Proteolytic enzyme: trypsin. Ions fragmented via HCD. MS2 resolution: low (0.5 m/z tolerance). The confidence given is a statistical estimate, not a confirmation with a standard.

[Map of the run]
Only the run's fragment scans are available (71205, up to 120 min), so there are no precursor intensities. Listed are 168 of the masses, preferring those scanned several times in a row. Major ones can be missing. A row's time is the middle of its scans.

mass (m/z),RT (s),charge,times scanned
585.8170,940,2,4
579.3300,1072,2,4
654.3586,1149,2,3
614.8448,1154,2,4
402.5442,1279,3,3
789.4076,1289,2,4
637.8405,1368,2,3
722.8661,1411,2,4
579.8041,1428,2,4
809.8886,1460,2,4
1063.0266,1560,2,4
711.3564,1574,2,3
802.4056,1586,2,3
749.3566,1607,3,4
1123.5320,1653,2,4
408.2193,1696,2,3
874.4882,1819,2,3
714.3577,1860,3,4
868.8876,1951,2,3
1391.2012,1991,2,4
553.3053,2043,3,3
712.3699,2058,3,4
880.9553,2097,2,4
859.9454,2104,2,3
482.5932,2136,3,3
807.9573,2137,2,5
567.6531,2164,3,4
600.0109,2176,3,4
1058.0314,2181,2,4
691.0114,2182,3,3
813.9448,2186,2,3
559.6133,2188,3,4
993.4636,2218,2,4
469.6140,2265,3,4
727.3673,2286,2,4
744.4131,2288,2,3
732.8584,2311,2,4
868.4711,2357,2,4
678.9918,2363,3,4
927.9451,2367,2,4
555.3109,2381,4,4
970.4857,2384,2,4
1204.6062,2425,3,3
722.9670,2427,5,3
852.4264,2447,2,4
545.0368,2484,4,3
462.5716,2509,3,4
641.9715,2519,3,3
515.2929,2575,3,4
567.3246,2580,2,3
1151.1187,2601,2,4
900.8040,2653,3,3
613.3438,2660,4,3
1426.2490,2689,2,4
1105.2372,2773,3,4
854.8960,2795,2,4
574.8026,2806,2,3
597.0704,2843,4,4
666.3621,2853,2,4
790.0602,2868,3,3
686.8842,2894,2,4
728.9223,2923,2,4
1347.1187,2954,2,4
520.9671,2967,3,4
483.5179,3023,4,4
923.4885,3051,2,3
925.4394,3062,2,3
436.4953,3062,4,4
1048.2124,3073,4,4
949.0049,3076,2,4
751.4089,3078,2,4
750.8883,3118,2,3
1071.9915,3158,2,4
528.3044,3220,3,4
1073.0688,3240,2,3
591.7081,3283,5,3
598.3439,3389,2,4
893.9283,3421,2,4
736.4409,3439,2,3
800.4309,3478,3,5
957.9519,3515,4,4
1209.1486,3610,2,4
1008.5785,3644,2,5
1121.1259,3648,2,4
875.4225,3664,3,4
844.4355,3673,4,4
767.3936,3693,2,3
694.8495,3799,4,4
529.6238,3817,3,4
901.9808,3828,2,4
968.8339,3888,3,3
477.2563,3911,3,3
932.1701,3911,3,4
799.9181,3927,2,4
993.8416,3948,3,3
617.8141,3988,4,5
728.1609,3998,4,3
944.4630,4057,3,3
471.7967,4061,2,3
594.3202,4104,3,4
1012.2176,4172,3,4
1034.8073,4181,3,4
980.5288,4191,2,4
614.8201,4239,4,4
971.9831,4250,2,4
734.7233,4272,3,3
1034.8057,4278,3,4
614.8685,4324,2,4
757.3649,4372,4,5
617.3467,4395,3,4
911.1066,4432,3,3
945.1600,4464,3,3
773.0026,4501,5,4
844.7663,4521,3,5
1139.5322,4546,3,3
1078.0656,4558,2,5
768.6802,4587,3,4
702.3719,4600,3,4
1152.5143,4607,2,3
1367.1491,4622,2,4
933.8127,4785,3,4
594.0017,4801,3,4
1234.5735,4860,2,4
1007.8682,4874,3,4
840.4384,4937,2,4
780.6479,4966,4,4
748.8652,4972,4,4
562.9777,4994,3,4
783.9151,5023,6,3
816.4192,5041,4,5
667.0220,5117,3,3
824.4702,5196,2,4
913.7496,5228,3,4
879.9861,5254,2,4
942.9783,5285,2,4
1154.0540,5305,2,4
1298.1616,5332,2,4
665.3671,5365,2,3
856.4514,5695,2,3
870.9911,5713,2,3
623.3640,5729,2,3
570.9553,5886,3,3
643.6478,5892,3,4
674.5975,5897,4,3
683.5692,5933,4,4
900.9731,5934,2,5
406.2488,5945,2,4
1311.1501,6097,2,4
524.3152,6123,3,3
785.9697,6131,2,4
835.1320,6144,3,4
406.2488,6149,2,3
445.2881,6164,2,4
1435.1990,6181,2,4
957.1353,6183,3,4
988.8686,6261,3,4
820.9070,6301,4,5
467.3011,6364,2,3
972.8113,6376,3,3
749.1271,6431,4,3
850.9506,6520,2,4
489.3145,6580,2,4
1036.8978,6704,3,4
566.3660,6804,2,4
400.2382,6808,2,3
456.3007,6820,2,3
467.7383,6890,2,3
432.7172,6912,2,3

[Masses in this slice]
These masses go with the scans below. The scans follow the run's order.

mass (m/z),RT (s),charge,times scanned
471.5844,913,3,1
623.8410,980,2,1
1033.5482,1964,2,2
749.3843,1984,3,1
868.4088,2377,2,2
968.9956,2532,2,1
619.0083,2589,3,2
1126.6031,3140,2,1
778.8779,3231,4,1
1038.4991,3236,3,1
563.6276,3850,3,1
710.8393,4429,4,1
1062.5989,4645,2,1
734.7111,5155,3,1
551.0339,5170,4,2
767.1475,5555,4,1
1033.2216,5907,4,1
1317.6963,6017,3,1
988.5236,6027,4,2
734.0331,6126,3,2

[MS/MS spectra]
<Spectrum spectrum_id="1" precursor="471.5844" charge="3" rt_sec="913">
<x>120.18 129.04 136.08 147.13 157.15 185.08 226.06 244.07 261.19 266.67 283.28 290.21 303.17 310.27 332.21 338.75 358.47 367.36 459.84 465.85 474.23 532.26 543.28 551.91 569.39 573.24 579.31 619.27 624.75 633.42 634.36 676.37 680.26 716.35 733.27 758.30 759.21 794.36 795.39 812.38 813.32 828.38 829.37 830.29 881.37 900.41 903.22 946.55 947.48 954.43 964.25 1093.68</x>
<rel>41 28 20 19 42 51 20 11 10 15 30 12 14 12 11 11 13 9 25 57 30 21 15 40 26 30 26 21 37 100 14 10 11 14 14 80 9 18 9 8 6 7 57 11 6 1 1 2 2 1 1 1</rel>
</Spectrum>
Interpretation: FYRVNGGSTQRK (99%)
Fragment matches:
| m/z | ion |
|---|---|
| 120.18 | Imm-F |
| 129.04 | y1-H2O |
| 136.08 | Imm-Y |
| 147.13 | y1 |
| 266.67 | y4++ |
| 303.17 | y2 |
| 310.27 | y5++ or y9-H2O+++ |
| 338.75 | y6++ |
| 367.36 | y7++ |
| 465.85 | precursor-H2O+++ |
| 474.23 | y9++ |
| 532.26 | y4 |
| 543.28 | y10-NH3++ or y10-H2O++ |
| 551.91 | y10++ |
| 619.27 | y5 |
| 633.42 | y11++ |
| 676.37 | y6 |
| 680.26 | b5 |
| 716.35 | y7-NH3 |
| 733.27 | y7 |
| 794.36 | b7 |
| 795.39 | b7 M+1 |
| 881.37 | b8 |
| 946.55 | y9 |

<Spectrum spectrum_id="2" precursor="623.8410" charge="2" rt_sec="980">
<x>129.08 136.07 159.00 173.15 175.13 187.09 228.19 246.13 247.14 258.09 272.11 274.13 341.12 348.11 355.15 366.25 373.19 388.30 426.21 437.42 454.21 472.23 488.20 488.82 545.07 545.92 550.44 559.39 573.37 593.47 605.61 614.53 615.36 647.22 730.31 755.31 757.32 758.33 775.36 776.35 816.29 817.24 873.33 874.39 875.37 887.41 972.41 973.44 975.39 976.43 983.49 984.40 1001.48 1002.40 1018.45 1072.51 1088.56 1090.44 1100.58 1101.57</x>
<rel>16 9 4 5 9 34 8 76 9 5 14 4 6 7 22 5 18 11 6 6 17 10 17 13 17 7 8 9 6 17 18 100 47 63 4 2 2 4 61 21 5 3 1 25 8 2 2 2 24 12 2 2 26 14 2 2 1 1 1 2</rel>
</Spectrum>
Interpretation: TGITVKGTQDAR (99%)
Fragment matches:
| m/z | ion |
|---|---|
| 159.00 | b2 |
| 175.13 | y1 |
| 228.19 | y2-H2O |
| 246.13 | y2 |
| 272.11 | b3 |
| 355.15 | b4-H2O |
| 373.19 | b4 |
| 388.30 | y7++ |
| 454.21 | b5-H2O |
| 472.23 | b5 |
| 488.20 | y9++ |
| 545.07 | y10++ |
| 614.53 | precursor-H2O++ |
| 647.22 | y6 |
| 730.31 | a8 |
| 757.32 | y7-H2O |
| 775.36 | y7 |
| 776.35 | y7 M+1 |
| 874.39 | y8 |
| 875.37 | y8 M+1 |
| 975.39 | y9 |
| 976.43 | y9 M+1 |
| 983.49 | b10-H2O |
| 984.40 | b10-NH3 |
| 1001.48 | b10 |
| 1002.40 | b10 M+1 |
| 1072.51 | b11 |

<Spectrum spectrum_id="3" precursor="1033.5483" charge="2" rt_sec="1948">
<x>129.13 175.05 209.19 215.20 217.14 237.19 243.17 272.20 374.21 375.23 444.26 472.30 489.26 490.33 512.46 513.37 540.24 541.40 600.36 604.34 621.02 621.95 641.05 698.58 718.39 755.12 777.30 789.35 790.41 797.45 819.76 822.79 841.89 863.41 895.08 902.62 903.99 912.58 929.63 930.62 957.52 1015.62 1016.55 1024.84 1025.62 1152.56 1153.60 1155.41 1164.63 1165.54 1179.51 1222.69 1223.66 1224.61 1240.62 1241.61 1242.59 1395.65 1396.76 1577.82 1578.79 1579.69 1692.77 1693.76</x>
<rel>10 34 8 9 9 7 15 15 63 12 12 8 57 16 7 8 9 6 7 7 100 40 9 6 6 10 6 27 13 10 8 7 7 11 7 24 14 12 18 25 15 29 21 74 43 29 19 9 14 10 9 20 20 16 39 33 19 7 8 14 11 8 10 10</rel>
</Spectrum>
Interpretation: EIVSELDKHIIGQDN[Deamidated]AKR (98%)
Fragment matches:
| m/z | ion |
|---|---|
| 175.05 | y1 |
| 215.20 | a2 |
| 243.17 | b2 |
| 374.21 | y3 |
| 375.23 | y3 M+1 |
| 472.30 | y4-NH3 |
| 489.26 | y4 |
| 490.33 | y4 M+1 |
| 540.24 | b5-H2O |
| 604.34 | y5 |
| 641.05 | y11++ |
| 698.58 | y12++ |
| 755.12 | y13++ |
| 789.35 | y7 |
| 790.41 | y7 M+1 |
| 863.41 | y15++ |
| 902.62 | y8 |
| 912.58 | y16++ |
| 1015.62 | y9 |
| 1016.55 | y9 M+1 |
| 1024.84 | precursor-H2O++ |
| 1152.56 | y10 |
| 1153.60 | y10 M+1 |
| 1164.63 | b10 |
| 1165.54 | b10 M+1 |
| 1395.65 | y12 |
| 1577.82 | b14 |
| 1578.79 | b14 M+1 |
| 1692.77 | b15 |
| 1693.76 | b15 M+1 |

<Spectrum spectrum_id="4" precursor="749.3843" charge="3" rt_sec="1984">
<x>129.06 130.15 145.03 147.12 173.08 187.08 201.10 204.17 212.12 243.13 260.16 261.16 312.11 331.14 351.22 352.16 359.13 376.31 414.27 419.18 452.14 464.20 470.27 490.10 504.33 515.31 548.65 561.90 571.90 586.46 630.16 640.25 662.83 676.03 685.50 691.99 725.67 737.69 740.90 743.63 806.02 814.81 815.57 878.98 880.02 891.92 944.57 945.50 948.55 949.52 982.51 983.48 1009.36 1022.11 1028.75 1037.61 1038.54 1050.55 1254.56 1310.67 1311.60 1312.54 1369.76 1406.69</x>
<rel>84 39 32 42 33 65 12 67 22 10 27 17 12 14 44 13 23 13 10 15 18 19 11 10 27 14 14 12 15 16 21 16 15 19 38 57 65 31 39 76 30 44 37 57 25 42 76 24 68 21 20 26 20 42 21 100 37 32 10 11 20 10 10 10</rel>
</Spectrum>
Interpretation: ATGEMKEQTEWHRVVLFGK (99%)
Fragment matches:
| m/z | ion |
|---|---|
| 129.06 | y1-H2O |
| 145.03 | a2 |
| 147.12 | y1 |
| 173.08 | b2 |
| 204.17 | y2 |
| 212.12 | b3-H2O |
| 331.14 | a4 |
| 351.22 | y3 |
| 352.16 | y3 M+1 |
| 359.13 | b4 |
| 464.20 | y4 |
| 490.10 | b5 |
| 586.46 | y14+++ |
| 630.16 | y15+++ |
| 691.99 | y17+++ |
| 725.67 | y18+++ |
| 743.63 | precursor-H2O+++ |
| 806.02 | y13-H2O++ |
| 814.81 | y13++ |
| 878.98 | y14++ |
| 891.92 | b15++ |
| 944.57 | y15++ |
| 948.55 | b16++ |
| 1009.36 | y16++ |
| 1022.11 | b17++ |
| 1028.75 | y17-H2O++ |
| 1037.61 | y17++ |
| 1050.55 | b18++ |

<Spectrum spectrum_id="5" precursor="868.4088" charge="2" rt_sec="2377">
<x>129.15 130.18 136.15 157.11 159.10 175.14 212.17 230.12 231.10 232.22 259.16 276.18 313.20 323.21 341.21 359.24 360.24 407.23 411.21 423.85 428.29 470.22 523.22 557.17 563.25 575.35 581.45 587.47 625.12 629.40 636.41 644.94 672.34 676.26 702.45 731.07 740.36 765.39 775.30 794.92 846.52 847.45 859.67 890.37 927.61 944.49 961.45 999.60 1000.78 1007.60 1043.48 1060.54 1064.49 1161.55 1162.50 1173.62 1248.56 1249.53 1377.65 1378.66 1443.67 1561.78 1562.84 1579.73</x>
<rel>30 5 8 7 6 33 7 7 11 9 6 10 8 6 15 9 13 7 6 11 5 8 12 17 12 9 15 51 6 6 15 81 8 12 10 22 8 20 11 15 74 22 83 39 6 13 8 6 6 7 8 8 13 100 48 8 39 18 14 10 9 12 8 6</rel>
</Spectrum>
Interpretation: AGTEESPGEIELYQGR (99%)
Fragment matches:
| m/z | ion |
|---|---|
| 129.15 | b2 |
| 136.15 | Imm-Y |
| 157.11 | y1-H2O |
| 175.14 | y1 |
| 212.17 | b3-H2O |
| 230.12 | b3 |
| 341.21 | b4-H2O |
| 359.24 | b4 |
| 360.24 | y3 |
| 470.22 | b5-H2O |
| 523.22 | y4 |
| 557.17 | b6-H2O |
| 575.35 | b6 |
| 581.45 | y10++ |
| 636.41 | y5 |
| 672.34 | b7 |
| 765.39 | y6 |
| 859.67 | precursor-H2O++ |
| 1007.60 | y8 |
| 1064.49 | y9 |
| 1161.55 | y10 |
| 1162.50 | y10 M+1 |
| 1248.56 | y11 |
| 1249.53 | y11 M+1 |
| 1377.65 | y12 |
| 1378.66 | y12 M+1 |
| 1561.78 | b15 |
| 1562.84 | b15 M+1 |

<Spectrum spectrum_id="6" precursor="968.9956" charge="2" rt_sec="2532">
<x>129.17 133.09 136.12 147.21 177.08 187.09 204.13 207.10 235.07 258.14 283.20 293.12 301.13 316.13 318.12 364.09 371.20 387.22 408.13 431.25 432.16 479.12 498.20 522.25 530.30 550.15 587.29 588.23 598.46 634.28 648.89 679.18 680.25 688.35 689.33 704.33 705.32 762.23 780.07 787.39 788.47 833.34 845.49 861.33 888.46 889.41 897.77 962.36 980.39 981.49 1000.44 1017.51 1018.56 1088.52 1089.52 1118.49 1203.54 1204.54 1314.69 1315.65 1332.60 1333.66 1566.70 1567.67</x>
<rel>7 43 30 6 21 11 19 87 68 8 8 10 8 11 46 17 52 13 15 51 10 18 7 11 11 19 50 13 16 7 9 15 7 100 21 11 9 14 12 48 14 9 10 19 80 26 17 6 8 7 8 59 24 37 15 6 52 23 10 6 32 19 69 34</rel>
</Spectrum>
Interpretation: LEKAYEDAETVTGVINGK (99%)
Fragment matches:
| m/z | ion |
|---|---|
| 129.17 | y1-H2O |
| 136.12 | Imm-Y |
| 147.21 | y1 |
| 187.09 | y2-NH3 |
| 204.13 | y2 |
| 301.13 | y3-NH3 |
| 318.12 | y3 |
| 371.20 | b3 |
| 431.25 | y4 |
| 432.16 | y4 M+1 |
| 530.30 | y5 |
| 587.29 | y6 |
| 688.35 | y7 |
| 689.33 | y7 M+1 |
| 704.33 | b13++ |
| 787.39 | y8 |
| 788.47 | y8 M+1 |
| 888.46 | y9 |
| 889.41 | y9 M+1 |
| 1000.44 | y10-NH3 |
| 1017.51 | y10 |
| 1018.56 | y10 M+1 |
| 1088.52 | y11 |
| 1089.52 | y11 M+1 |
| 1203.54 | y12 |
| 1204.54 | y12 M+1 |
| 1314.69 | y13-H2O |
| 1332.60 | y13 |
| 1333.66 | y13 M+1 |
| 1566.70 | y15 |
| 1567.67 | y15 M+1 |

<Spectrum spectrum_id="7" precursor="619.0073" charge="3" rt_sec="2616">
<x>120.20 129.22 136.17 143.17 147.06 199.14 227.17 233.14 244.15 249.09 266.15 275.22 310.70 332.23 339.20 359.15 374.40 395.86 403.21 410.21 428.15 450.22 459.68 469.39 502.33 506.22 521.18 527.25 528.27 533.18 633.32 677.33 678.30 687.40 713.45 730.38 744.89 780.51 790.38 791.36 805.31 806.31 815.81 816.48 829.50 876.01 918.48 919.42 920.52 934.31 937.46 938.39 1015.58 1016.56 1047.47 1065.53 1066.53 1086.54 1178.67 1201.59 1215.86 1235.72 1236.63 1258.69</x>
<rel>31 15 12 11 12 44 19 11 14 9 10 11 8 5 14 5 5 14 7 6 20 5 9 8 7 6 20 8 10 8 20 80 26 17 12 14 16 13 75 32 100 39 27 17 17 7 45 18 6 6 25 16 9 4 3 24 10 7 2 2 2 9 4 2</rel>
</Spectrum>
Interpretation: KHQIAAVGLFLGDGDSVK (90%)
Fragment matches:
| m/z | ion |
|---|---|
| 120.20 | Imm-F |
| 147.06 | y1 |
| 249.09 | b2-NH3 |
| 266.15 | b2 |
| 310.70 | y6++ |
| 339.20 | y7++ |
| 395.86 | y8++ |
| 403.21 | b8++ |
| 459.68 | b9++ |
| 469.39 | y9++ |
| 533.18 | b10++ |
| 677.33 | y7 |
| 678.30 | y7 M+1 |
| 730.38 | b7-H2O |
| 790.38 | y8 |
| 791.36 | y8 M+1 |
| 805.31 | b16++ or b8 |
| 918.48 | b9 |
| 919.42 | b9 M+1 |
| 937.46 | y9 |
| 938.39 | y9 M+1 |
| 1065.53 | b10 |
| 1066.53 | b10 M+1 |
| 1178.67 | b11 |
| 1235.72 | b12 |
| 1236.63 | b12 M+1 |

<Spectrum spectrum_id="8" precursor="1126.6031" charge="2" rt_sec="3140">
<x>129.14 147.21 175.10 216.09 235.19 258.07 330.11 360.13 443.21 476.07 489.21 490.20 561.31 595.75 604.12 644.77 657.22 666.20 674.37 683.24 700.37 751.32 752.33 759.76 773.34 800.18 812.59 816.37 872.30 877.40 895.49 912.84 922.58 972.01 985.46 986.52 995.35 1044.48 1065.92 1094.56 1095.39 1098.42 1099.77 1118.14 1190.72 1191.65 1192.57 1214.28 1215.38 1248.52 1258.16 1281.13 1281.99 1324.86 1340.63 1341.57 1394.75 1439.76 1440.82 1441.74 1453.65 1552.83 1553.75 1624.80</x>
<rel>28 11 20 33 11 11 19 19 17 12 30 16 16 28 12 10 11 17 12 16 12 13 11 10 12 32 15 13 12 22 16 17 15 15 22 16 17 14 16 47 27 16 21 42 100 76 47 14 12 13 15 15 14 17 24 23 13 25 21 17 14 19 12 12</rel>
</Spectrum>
Interpretation: NTNITGVIVNKLNAPVDEQGR (99%)
Fragment matches:
| m/z | ion |
|---|---|
| 175.10 | y1 |
| 216.09 | b2 |
| 330.11 | b3 |
| 360.13 | y3 |
| 443.21 | b4 |
| 489.21 | y4 |
| 604.12 | y5 |
| 683.24 | b7-NH3 |
| 700.37 | b7 |
| 800.18 | y7 |
| 895.49 | b9-NH3 |
| 985.46 | y9 |
| 986.52 | y9 M+1 |
| 1098.42 | y10 |
| 1340.63 | y12 |
| 1341.57 | y12 M+1 |
| 1439.76 | y13 |
| 1440.82 | y13 M+1 |
| 1552.83 | y14 |
| 1553.75 | y14 M+1 |

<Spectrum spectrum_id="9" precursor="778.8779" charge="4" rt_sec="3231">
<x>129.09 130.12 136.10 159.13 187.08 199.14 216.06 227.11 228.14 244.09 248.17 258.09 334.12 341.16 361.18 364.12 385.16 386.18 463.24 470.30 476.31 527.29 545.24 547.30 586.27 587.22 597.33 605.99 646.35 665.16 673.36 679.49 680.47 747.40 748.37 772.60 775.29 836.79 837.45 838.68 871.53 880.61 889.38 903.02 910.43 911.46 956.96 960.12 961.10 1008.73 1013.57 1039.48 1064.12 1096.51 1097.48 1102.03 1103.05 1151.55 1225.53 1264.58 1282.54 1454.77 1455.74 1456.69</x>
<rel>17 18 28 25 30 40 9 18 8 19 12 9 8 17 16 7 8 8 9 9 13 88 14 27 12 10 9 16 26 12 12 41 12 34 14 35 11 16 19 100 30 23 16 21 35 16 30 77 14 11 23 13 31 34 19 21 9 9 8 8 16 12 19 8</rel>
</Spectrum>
Interpretation: TRAAGEKPENGVFWESAGEGEYTVADITK (99%)
Fragment matches:
| m/z | ion |
|---|---|
| 129.09 | y1-H2O |
| 136.10 | Imm-Y |
| 159.13 | Imm-W |
| 248.17 | y2 |
| 258.09 | b2 |
| 361.18 | y3 |
| 476.31 | y4 |
| 547.30 | y5 |
| 586.27 | b6 |
| 605.99 | b12++ |
| 646.35 | y6 |
| 679.49 | b13++ |
| 747.40 | y7 |
| 748.37 | y7 M+1 |
| 772.60 | b14++ |
| 836.79 | b15++ |
| 871.53 | b16-H2O++ |
| 880.61 | b16++ |
| 910.43 | y8 |
| 911.46 | y8 M+1 |
| 1039.48 | y9 |
| 1096.51 | y10 |
| 1097.48 | y10 M+1 |
| 1102.03 | b21++ |
| 1151.55 | y21++ |
| 1225.53 | y11 |
| 1282.54 | y12 |

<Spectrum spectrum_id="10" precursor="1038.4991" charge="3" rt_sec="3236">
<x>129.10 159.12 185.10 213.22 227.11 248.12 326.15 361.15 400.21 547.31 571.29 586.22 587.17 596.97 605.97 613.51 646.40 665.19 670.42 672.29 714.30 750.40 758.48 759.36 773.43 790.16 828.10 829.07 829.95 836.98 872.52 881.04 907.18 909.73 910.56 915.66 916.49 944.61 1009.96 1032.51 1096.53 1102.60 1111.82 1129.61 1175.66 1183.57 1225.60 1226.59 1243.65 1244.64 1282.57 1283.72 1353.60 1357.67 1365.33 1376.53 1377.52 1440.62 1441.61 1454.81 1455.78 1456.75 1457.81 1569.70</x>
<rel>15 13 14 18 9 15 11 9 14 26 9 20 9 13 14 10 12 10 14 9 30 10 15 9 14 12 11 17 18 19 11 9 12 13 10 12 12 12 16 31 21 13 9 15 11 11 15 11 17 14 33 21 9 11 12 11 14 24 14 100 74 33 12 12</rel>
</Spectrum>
Interpretation: TRAAGEKPENGVFWESAGEGEYTVADITK at M+1 (80%) / TRAAGEKPEN[Deamidated]GVFWESAGEGEYTVADITK (5%)
Deamidation and a 13C precursor both add about 1 Da.
Fragment matches (first sequence):
| m/z | ion |
|---|---|
| 129.10 | y1-H2O |
| 159.12 | Imm-W |
| 248.12 | y2 |
| 361.15 | y3 |
| 400.21 | b4 |
| 547.31 | y5 |
| 586.22 | b6 |
| 587.17 | b6 M+1 |
| 605.97 | b12++ |
| 613.51 | y11++ |
| 646.40 | y6 |
| 714.30 | b7 |
| 828.10 | b15-H2O++ |
| 836.98 | b15++ |
| 944.61 | b18++ |
| 1032.51 | precursor-H2O+++ |
| 1096.53 | y10 |
| 1183.57 | b22++ |
| 1225.60 | y11 |
| 1226.59 | y11 M+1 |
| 1282.57 | y12 |
| 1353.60 | y13 |
| 1357.67 | b13 |
| 1376.53 | b26++ |
| 1440.62 | y14 |
| 1441.61 | y14 M+1 |
| 1569.70 | y15 |

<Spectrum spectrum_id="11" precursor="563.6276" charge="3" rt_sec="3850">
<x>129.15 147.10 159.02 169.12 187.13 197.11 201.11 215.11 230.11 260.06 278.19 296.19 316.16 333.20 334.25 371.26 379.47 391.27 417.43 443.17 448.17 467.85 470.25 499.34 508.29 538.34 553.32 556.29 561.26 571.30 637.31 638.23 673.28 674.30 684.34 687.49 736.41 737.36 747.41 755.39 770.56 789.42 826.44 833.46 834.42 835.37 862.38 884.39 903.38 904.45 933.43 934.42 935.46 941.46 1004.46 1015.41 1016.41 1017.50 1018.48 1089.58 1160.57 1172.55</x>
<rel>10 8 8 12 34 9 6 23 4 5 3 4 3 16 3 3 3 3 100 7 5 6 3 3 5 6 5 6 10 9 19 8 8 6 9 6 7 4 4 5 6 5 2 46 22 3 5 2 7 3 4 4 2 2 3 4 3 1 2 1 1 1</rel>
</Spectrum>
Interpretation: MQEKGVINDILDWK (99%)
Fragment matches:
| m/z | ion |
|---|---|
| 129.15 | y1-H2O |
| 147.10 | y1 |
| 159.02 | Imm-W |
| 260.06 | b2 |
| 316.16 | y2-NH3 |
| 333.20 | y2 |
| 448.17 | y3 |
| 508.29 | b9++ |
| 561.26 | y4 |
| 673.28 | b6 |
| 789.42 | y6 |
| 903.38 | y7 |
| 904.45 | y7 M+1 |
| 1015.41 | b9 |
| 1172.55 | y10 |

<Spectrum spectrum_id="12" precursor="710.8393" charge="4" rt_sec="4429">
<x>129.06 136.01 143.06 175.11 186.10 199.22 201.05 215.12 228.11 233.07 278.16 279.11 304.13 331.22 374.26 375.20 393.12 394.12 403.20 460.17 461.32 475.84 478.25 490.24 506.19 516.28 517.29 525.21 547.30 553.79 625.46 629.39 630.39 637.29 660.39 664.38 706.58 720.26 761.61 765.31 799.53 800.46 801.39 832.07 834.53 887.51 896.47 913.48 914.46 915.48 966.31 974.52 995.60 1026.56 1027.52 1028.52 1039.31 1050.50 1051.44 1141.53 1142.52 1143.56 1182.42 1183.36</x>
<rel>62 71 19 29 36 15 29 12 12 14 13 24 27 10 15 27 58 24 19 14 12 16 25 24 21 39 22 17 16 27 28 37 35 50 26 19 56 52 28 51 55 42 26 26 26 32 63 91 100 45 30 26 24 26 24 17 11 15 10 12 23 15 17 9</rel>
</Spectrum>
Interpretation: MRFGIDMN[Deamidated]TDHTLEEVGKQFDVTR (95%)
Fragment matches:
| m/z | ion |
|---|---|
| 175.11 | y1 |
| 375.20 | y3 |
| 475.84 | y8++ |
| 490.24 | y4 |
| 525.21 | y9++ or b9-H2O++ |
| 553.79 | y14+++ |
| 637.29 | y5 |
| 660.39 | b11++ |
| 706.58 | precursor-H2O++++ |
| 720.26 | b6 |
| 761.61 | y13++ |
| 765.31 | y6 |
| 832.07 | b14++ |
| 887.51 | y15++ |
| 896.47 | b15++ |
| 966.31 | b8 |
| 974.52 | b17++ |
| 995.60 | y17++ |
| 1182.42 | b10 |
| 1183.36 | b10 M+1 |

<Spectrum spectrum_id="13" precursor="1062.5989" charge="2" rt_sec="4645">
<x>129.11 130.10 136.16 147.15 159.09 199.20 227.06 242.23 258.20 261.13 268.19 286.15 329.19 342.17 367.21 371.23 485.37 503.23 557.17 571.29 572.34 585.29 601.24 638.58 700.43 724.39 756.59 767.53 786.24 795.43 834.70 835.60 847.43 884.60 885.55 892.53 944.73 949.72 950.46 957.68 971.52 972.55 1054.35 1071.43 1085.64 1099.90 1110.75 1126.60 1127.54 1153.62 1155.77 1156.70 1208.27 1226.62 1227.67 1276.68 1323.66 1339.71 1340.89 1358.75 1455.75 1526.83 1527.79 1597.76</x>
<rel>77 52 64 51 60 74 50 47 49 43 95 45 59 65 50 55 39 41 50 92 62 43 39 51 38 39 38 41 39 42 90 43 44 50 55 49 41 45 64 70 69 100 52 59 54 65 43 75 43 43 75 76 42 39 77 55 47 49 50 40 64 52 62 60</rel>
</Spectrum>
Interpretation: LLDNAAADLAAISGQ[Deamidated]KPLITK (30%)
Fragment matches:
| m/z | ion |
|---|---|
| 129.11 | y1-H2O |
| 147.15 | y1 |
| 199.20 | a2 |
| 227.06 | b2 |
| 342.17 | b3 |
| 571.29 | y5 |
| 885.55 | y8 |
| 949.72 | y19++ |
| 950.46 | b10-H2O |
| 972.55 | y9 |
| 1085.64 | y10 |
| 1156.70 | y11 |
| 1227.67 | y12 |
| 1340.89 | y13 |
| 1455.75 | y14 |
| 1526.83 | y15 |
| 1597.76 | y16 |

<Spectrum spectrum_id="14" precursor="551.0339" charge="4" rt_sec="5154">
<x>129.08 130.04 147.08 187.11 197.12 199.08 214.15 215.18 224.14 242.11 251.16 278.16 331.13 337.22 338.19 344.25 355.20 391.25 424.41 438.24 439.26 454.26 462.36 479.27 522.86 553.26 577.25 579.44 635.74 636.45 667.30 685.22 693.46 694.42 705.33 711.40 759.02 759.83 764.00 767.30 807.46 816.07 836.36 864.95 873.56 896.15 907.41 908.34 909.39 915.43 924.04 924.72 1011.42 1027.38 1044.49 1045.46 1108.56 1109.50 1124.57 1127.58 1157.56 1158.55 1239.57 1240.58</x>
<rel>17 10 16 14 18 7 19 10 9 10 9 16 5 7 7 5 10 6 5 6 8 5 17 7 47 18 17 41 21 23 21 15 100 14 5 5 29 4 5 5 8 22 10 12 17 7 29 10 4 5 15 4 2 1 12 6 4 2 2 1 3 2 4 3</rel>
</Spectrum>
Interpretation: QLLTDNMDILHAMKDALMK (99%)
Fragment matches:
| m/z | ion |
|---|---|
| 129.08 | y1-H2O |
| 147.08 | y1 |
| 214.15 | a2 |
| 224.14 | b2-H2O |
| 242.11 | b2 |
| 278.16 | y2 |
| 337.22 | b3-H2O |
| 338.19 | b3-NH3 |
| 355.20 | b3 |
| 391.25 | y3 |
| 438.24 | b4-H2O |
| 439.26 | b4-NH3 |
| 454.26 | y8++ |
| 462.36 | y4 |
| 522.86 | y9++ or b9++ |
| 553.26 | b5-H2O |
| 577.25 | y5 |
| 579.44 | y10++ or b10++ |
| 635.74 | y11++ |
| 667.30 | b6-H2O |
| 685.22 | b6 |
| 693.46 | y12++ |
| 705.33 | y6 |
| 759.02 | y13++ |
| 816.07 | y14++ |
| 836.36 | y7 |
| 873.56 | y15++ |
| 907.41 | y8 |
| 908.34 | y8 M+1 |
| 924.04 | y16++ |
| 1044.49 | y9 or b9 |

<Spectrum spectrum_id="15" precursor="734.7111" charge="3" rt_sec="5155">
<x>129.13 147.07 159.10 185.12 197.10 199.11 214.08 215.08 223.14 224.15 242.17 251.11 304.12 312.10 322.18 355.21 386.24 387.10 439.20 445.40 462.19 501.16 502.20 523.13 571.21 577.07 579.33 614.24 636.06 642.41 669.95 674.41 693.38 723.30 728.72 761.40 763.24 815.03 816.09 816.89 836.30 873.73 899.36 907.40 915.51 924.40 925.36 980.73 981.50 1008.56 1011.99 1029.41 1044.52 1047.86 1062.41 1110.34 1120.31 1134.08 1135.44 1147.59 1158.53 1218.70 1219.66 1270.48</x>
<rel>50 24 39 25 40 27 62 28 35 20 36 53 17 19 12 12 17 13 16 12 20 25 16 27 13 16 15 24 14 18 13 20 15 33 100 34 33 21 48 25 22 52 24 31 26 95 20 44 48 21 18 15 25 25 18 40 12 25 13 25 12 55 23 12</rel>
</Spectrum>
Interpretation: QLLTDNMDILHAMKDALMK at M+1 (80%) / QLLTDN[Deamidated]MDILHAMKDALMK (20%)
Deamidation and a 13C precursor both add about 1 Da.
Fragment matches (first sequence):
| m/z | ion |
|---|---|
| 129.13 | y1-H2O |
| 147.07 | y1 |
| 214.08 | a2 |
| 242.17 | b2 |
| 355.21 | b3 |
| 439.20 | b4-NH3 |
| 462.19 | y4 |
| 523.13 | y9++ or b9++ |
| 571.21 | b5 |
| 579.33 | y10++ or b10++ |
| 636.06 | y11++ |
| 674.41 | b12-H2O++ |
| 693.38 | y12++ |
| 728.72 | precursor-H2O+++ |
| 816.09 | y14++ |
| 836.30 | y7 |
| 873.73 | y15++ |
| 907.40 | y8 |
| 924.40 | y16++ |
| 980.73 | y17++ |
| 1044.52 | y9 or b9 |

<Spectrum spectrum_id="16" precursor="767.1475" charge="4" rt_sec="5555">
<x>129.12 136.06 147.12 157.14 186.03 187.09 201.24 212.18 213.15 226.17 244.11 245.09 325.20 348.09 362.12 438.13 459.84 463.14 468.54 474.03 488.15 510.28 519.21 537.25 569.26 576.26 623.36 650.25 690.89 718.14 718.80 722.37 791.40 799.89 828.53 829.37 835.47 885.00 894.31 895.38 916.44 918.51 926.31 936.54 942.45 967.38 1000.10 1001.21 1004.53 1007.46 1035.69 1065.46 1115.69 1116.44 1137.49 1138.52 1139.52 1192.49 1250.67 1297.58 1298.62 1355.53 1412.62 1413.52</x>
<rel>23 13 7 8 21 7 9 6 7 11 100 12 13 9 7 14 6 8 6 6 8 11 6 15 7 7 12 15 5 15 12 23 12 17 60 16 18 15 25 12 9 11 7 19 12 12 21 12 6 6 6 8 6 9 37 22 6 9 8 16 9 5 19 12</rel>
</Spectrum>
Interpretation: GKPNIIVLTMDDLGYGQLPFDKGSFDPK (99%)
Fragment matches:
| m/z | ion |
|---|---|
| 129.12 | y1-H2O |
| 136.06 | Imm-Y |
| 147.12 | y1 |
| 186.03 | b2 |
| 226.17 | y2-H2O |
| 244.11 | y2 |
| 362.12 | b7++ |
| 488.15 | y4-H2O |
| 510.28 | b5 |
| 569.26 | y10++ |
| 576.26 | y5-NH3 |
| 623.36 | b6 |
| 650.25 | y6 |
| 718.80 | y13++ |
| 722.37 | b7 |
| 799.89 | y14++ |
| 828.53 | y15++ |
| 835.47 | b8 |
| 885.00 | y16++ |
| 918.51 | b9-H2O |
| 936.54 | b9 |
| 942.45 | y17++ |
| 1000.10 | y18++ |
| 1004.53 | b19-H2O++ |
| 1065.46 | y19++ |
| 1116.44 | y20++ |
| 1137.49 | y10 |
| 1138.52 | y10 M+1 |
| 1250.67 | y11 |
| 1297.58 | b12 |
| 1298.62 | b12 M+1 |

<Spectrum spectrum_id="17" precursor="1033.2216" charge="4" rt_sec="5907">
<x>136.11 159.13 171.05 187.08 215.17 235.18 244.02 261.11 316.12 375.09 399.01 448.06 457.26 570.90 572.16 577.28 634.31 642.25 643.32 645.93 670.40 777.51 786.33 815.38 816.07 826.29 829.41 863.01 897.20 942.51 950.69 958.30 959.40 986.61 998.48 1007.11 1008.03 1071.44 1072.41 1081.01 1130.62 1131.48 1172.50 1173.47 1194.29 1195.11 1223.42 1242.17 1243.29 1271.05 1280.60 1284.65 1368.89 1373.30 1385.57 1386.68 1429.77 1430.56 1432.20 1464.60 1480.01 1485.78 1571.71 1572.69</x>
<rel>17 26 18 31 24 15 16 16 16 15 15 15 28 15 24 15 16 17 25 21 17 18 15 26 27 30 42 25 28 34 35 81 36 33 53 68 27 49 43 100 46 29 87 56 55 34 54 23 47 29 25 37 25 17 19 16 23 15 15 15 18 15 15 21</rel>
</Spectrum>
Interpretation: DQGSRHDSEQDNSDNNTIFVQGLGENVTIESVADYFK at M+1 (80%) / DQGSRHDSEQDNSDNNTIFVQGLGEN[Deamidated]VTIESVADYFK (5%)
Fragment matches (first sequence):
| m/z | ion |
|---|---|
| 136.11 | Imm-Y |
| 244.02 | b2 |
| 399.01 | b7++ |
| 457.26 | y3 |
| 570.90 | b10++ |
| 572.16 | y4 |
| 643.32 | y5 |
| 786.33 | b14++ or y14++ |
| 829.41 | y7 |
| 950.69 | b17++ |
| 958.30 | y8 |
| 959.40 | y8 M+1 |
| 986.61 | b27+++ |
| 998.48 | b18-H2O++ |
| 1007.11 | b18++ |
| 1071.44 | y9 |
| 1081.01 | b19++ |
| 1130.62 | b20++ |
| 1172.50 | y10 |
| 1173.47 | y10 M+1 |
| 1194.29 | b21++ |
| 1223.42 | b22++ |
| 1385.57 | y12 |
| 1386.68 | y12 M+1 |
| 1429.77 | b26++ |
| 1571.71 | y14 |

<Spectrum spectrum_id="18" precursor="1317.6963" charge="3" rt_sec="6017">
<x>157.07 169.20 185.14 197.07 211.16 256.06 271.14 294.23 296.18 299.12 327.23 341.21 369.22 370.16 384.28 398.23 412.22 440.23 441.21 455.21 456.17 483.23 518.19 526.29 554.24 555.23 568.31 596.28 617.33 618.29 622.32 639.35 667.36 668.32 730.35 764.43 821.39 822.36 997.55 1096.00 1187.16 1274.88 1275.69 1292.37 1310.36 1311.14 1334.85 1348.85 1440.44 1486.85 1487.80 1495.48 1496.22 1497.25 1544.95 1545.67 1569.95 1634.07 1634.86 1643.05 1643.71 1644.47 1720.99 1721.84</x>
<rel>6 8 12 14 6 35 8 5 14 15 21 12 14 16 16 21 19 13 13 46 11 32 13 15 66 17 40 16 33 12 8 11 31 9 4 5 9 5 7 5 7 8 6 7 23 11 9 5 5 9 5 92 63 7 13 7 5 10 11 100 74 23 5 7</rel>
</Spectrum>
Interpretation: unidentified

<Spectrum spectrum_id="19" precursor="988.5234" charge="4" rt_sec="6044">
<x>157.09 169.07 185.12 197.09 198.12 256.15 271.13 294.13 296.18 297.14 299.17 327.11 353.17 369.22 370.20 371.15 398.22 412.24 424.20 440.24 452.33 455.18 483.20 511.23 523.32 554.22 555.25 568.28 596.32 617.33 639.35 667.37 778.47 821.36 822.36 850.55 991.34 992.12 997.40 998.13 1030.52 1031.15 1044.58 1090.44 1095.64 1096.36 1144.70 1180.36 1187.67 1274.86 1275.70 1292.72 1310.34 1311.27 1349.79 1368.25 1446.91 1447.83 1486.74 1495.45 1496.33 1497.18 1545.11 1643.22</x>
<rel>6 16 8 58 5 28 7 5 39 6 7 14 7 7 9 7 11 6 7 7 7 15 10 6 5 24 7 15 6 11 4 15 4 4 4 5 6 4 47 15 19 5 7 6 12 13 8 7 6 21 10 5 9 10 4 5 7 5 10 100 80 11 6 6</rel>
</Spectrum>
Interpretation: AIAIAAGVPVVPGTDSPISSLHE[Methyl]AHEFSNTFGFPIIFK (10%) / AIAIAAGVPVVPGTDSPISSLHEAHE[Methyl]FSNTFGFPIIFK (10%) / AIAIAAGVPVVPGTD[Methyl]SPISSLHEAHEFSNTFGFPIIFK (10%)
The doubt is over which residue is modified.
Fragment matches (first sequence):
| m/z | ion |
|---|---|
| 157.09 | a2 |
| 185.12 | b2 |
| 256.15 | b3 |
| 294.13 | y2 |
| 369.22 | b4 |
| 412.24 | a5 |
| 440.24 | b5 |
| 483.20 | a6 |
| 511.23 | b6 |
| 568.28 | b7 |
| 617.33 | y5 |
| 639.35 | a8 |
| 667.37 | b8 |
| 821.36 | y7 |
| 997.40 | y27+++ |
| 1030.52 | y28+++ |
| 1095.64 | y30+++ |
| 1310.34 | y23++ |
| 1446.91 | y26++ |
| 1495.45 | y27++ |

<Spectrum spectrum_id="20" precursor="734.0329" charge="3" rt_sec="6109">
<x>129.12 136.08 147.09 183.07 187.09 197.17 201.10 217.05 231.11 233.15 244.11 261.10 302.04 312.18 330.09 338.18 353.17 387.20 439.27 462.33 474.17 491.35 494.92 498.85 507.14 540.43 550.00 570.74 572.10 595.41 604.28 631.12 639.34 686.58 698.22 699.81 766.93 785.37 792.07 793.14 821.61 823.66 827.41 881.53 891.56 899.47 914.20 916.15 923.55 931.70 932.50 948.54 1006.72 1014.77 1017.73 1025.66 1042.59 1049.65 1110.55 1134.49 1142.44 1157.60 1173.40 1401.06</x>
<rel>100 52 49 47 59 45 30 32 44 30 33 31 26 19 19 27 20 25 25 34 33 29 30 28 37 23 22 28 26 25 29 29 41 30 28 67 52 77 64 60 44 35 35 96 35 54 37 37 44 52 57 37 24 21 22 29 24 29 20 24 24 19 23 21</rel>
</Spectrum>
Interpretation: [Gln->pyro-Glu]-QLLTDNMDILHAM[Oxidation]KDALMK (95%)
Fragment matches:
| m/z | ion |
|---|---|
| 129.12 | y1-H2O |
| 147.09 | y1 |
| 197.17 | a2 |
| 338.18 | b3 |
| 353.17 | y6++ |
| 439.27 | b4 |
| 462.33 | y4 |
| 550.00 | y14+++ |
| 570.74 | b10++ |
| 604.28 | b16+++ |
| 639.34 | b11++ |
| 766.93 | y13++ |
| 823.66 | y14++ |
| 881.53 | y15++ |
| 914.20 | b8 |
| 923.55 | y8 |
| 931.70 | y16++ |
| 1042.59 | y9-H2O |
| 1173.40 | y10 |

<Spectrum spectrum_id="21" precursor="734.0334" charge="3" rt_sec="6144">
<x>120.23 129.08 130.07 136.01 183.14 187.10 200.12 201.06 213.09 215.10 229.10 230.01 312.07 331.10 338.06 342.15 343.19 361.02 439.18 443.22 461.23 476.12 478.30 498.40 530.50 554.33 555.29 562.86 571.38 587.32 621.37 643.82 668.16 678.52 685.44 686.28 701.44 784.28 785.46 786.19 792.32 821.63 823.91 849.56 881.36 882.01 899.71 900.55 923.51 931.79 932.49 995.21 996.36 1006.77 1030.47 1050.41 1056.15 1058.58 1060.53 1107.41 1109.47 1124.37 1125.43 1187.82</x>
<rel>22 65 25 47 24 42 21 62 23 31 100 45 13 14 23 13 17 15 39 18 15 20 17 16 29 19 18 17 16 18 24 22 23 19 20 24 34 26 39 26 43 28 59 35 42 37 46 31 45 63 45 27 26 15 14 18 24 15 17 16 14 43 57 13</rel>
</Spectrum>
The same precursor as scan 20. A modification may sit on another residue here, which would move the fragments between the two sites. The peaks in common include scan 20's b3, b4, y8, y14++, y15++ and y16++.
Interpretation: [Gln->pyro-Glu]-QLLTDNMDILHAMKDALM[Oxidation]K (95%)
Fragment matches:
| m/z | ion |
|---|---|
| 129.08 | y1-H2O |
| 338.06 | b3 |
| 439.18 | b4 |
| 461.23 | y4-NH3 |
| 478.30 | y4 |
| 554.33 | b5 |
| 587.32 | y10++ |
| 643.82 | y11++ |
| 668.16 | b6 |
| 685.44 | b18+++ |
| 701.44 | y12++ |
| 823.91 | y14++ |
| 881.36 | y15++ |
| 923.51 | y8 |
| 931.79 | y16++ |
| 1060.53 | y9 |

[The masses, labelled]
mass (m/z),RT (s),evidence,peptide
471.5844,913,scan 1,FYRVNGGSTQRK
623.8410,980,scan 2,TGITVKGTQDAR
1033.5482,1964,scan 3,EIVSELDKHIIGQDN[Deamidated]AKR
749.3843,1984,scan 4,ATGEMKEQTEWHRVVLFGK
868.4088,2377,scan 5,AGTEESPGEIELYQGR
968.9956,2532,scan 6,LEKAYEDAETVTGVINGK
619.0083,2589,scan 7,KHQIAAVGLFLGDGDSVK
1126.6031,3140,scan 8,NTNITGVIVNKLNAPVDEQGR
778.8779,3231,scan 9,TRAAGEKPENGVFWESAGEGEYTVADITK
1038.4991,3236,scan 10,TRAAGEKPENGVFWESAGEGEYTVADITK at M+1 (uncertain)
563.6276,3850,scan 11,MQEKGVINDILDWK
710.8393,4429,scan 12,MRFGIDMN[Deamidated]TDHTLEEVGKQFDVTR
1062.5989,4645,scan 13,LLDNAAADLAAISGQ[Deamidated]KPLITK (only a guess)
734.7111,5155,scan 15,QLLTDNMDILHAMKDALMK at M+1 (uncertain)
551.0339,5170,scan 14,QLLTDNMDILHAMKDALMK
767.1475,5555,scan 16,GKPNIIVLTMDDLGYGQLPFDKGSFDPK
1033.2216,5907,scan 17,DQGSRHDSEQDNSDNNTIFVQGLGENVTIESVADYFK at M+1 (modification uncertain)
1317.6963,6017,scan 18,unknown
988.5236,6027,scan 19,AIAIAAGVPVVPGTDSPISSLHE[Methyl]AHEFSNTFGFPIIFK (only a guess)
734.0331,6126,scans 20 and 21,[Gln->pyro-Glu]-QLLTDNMDILHAM[Oxidation]KDALMK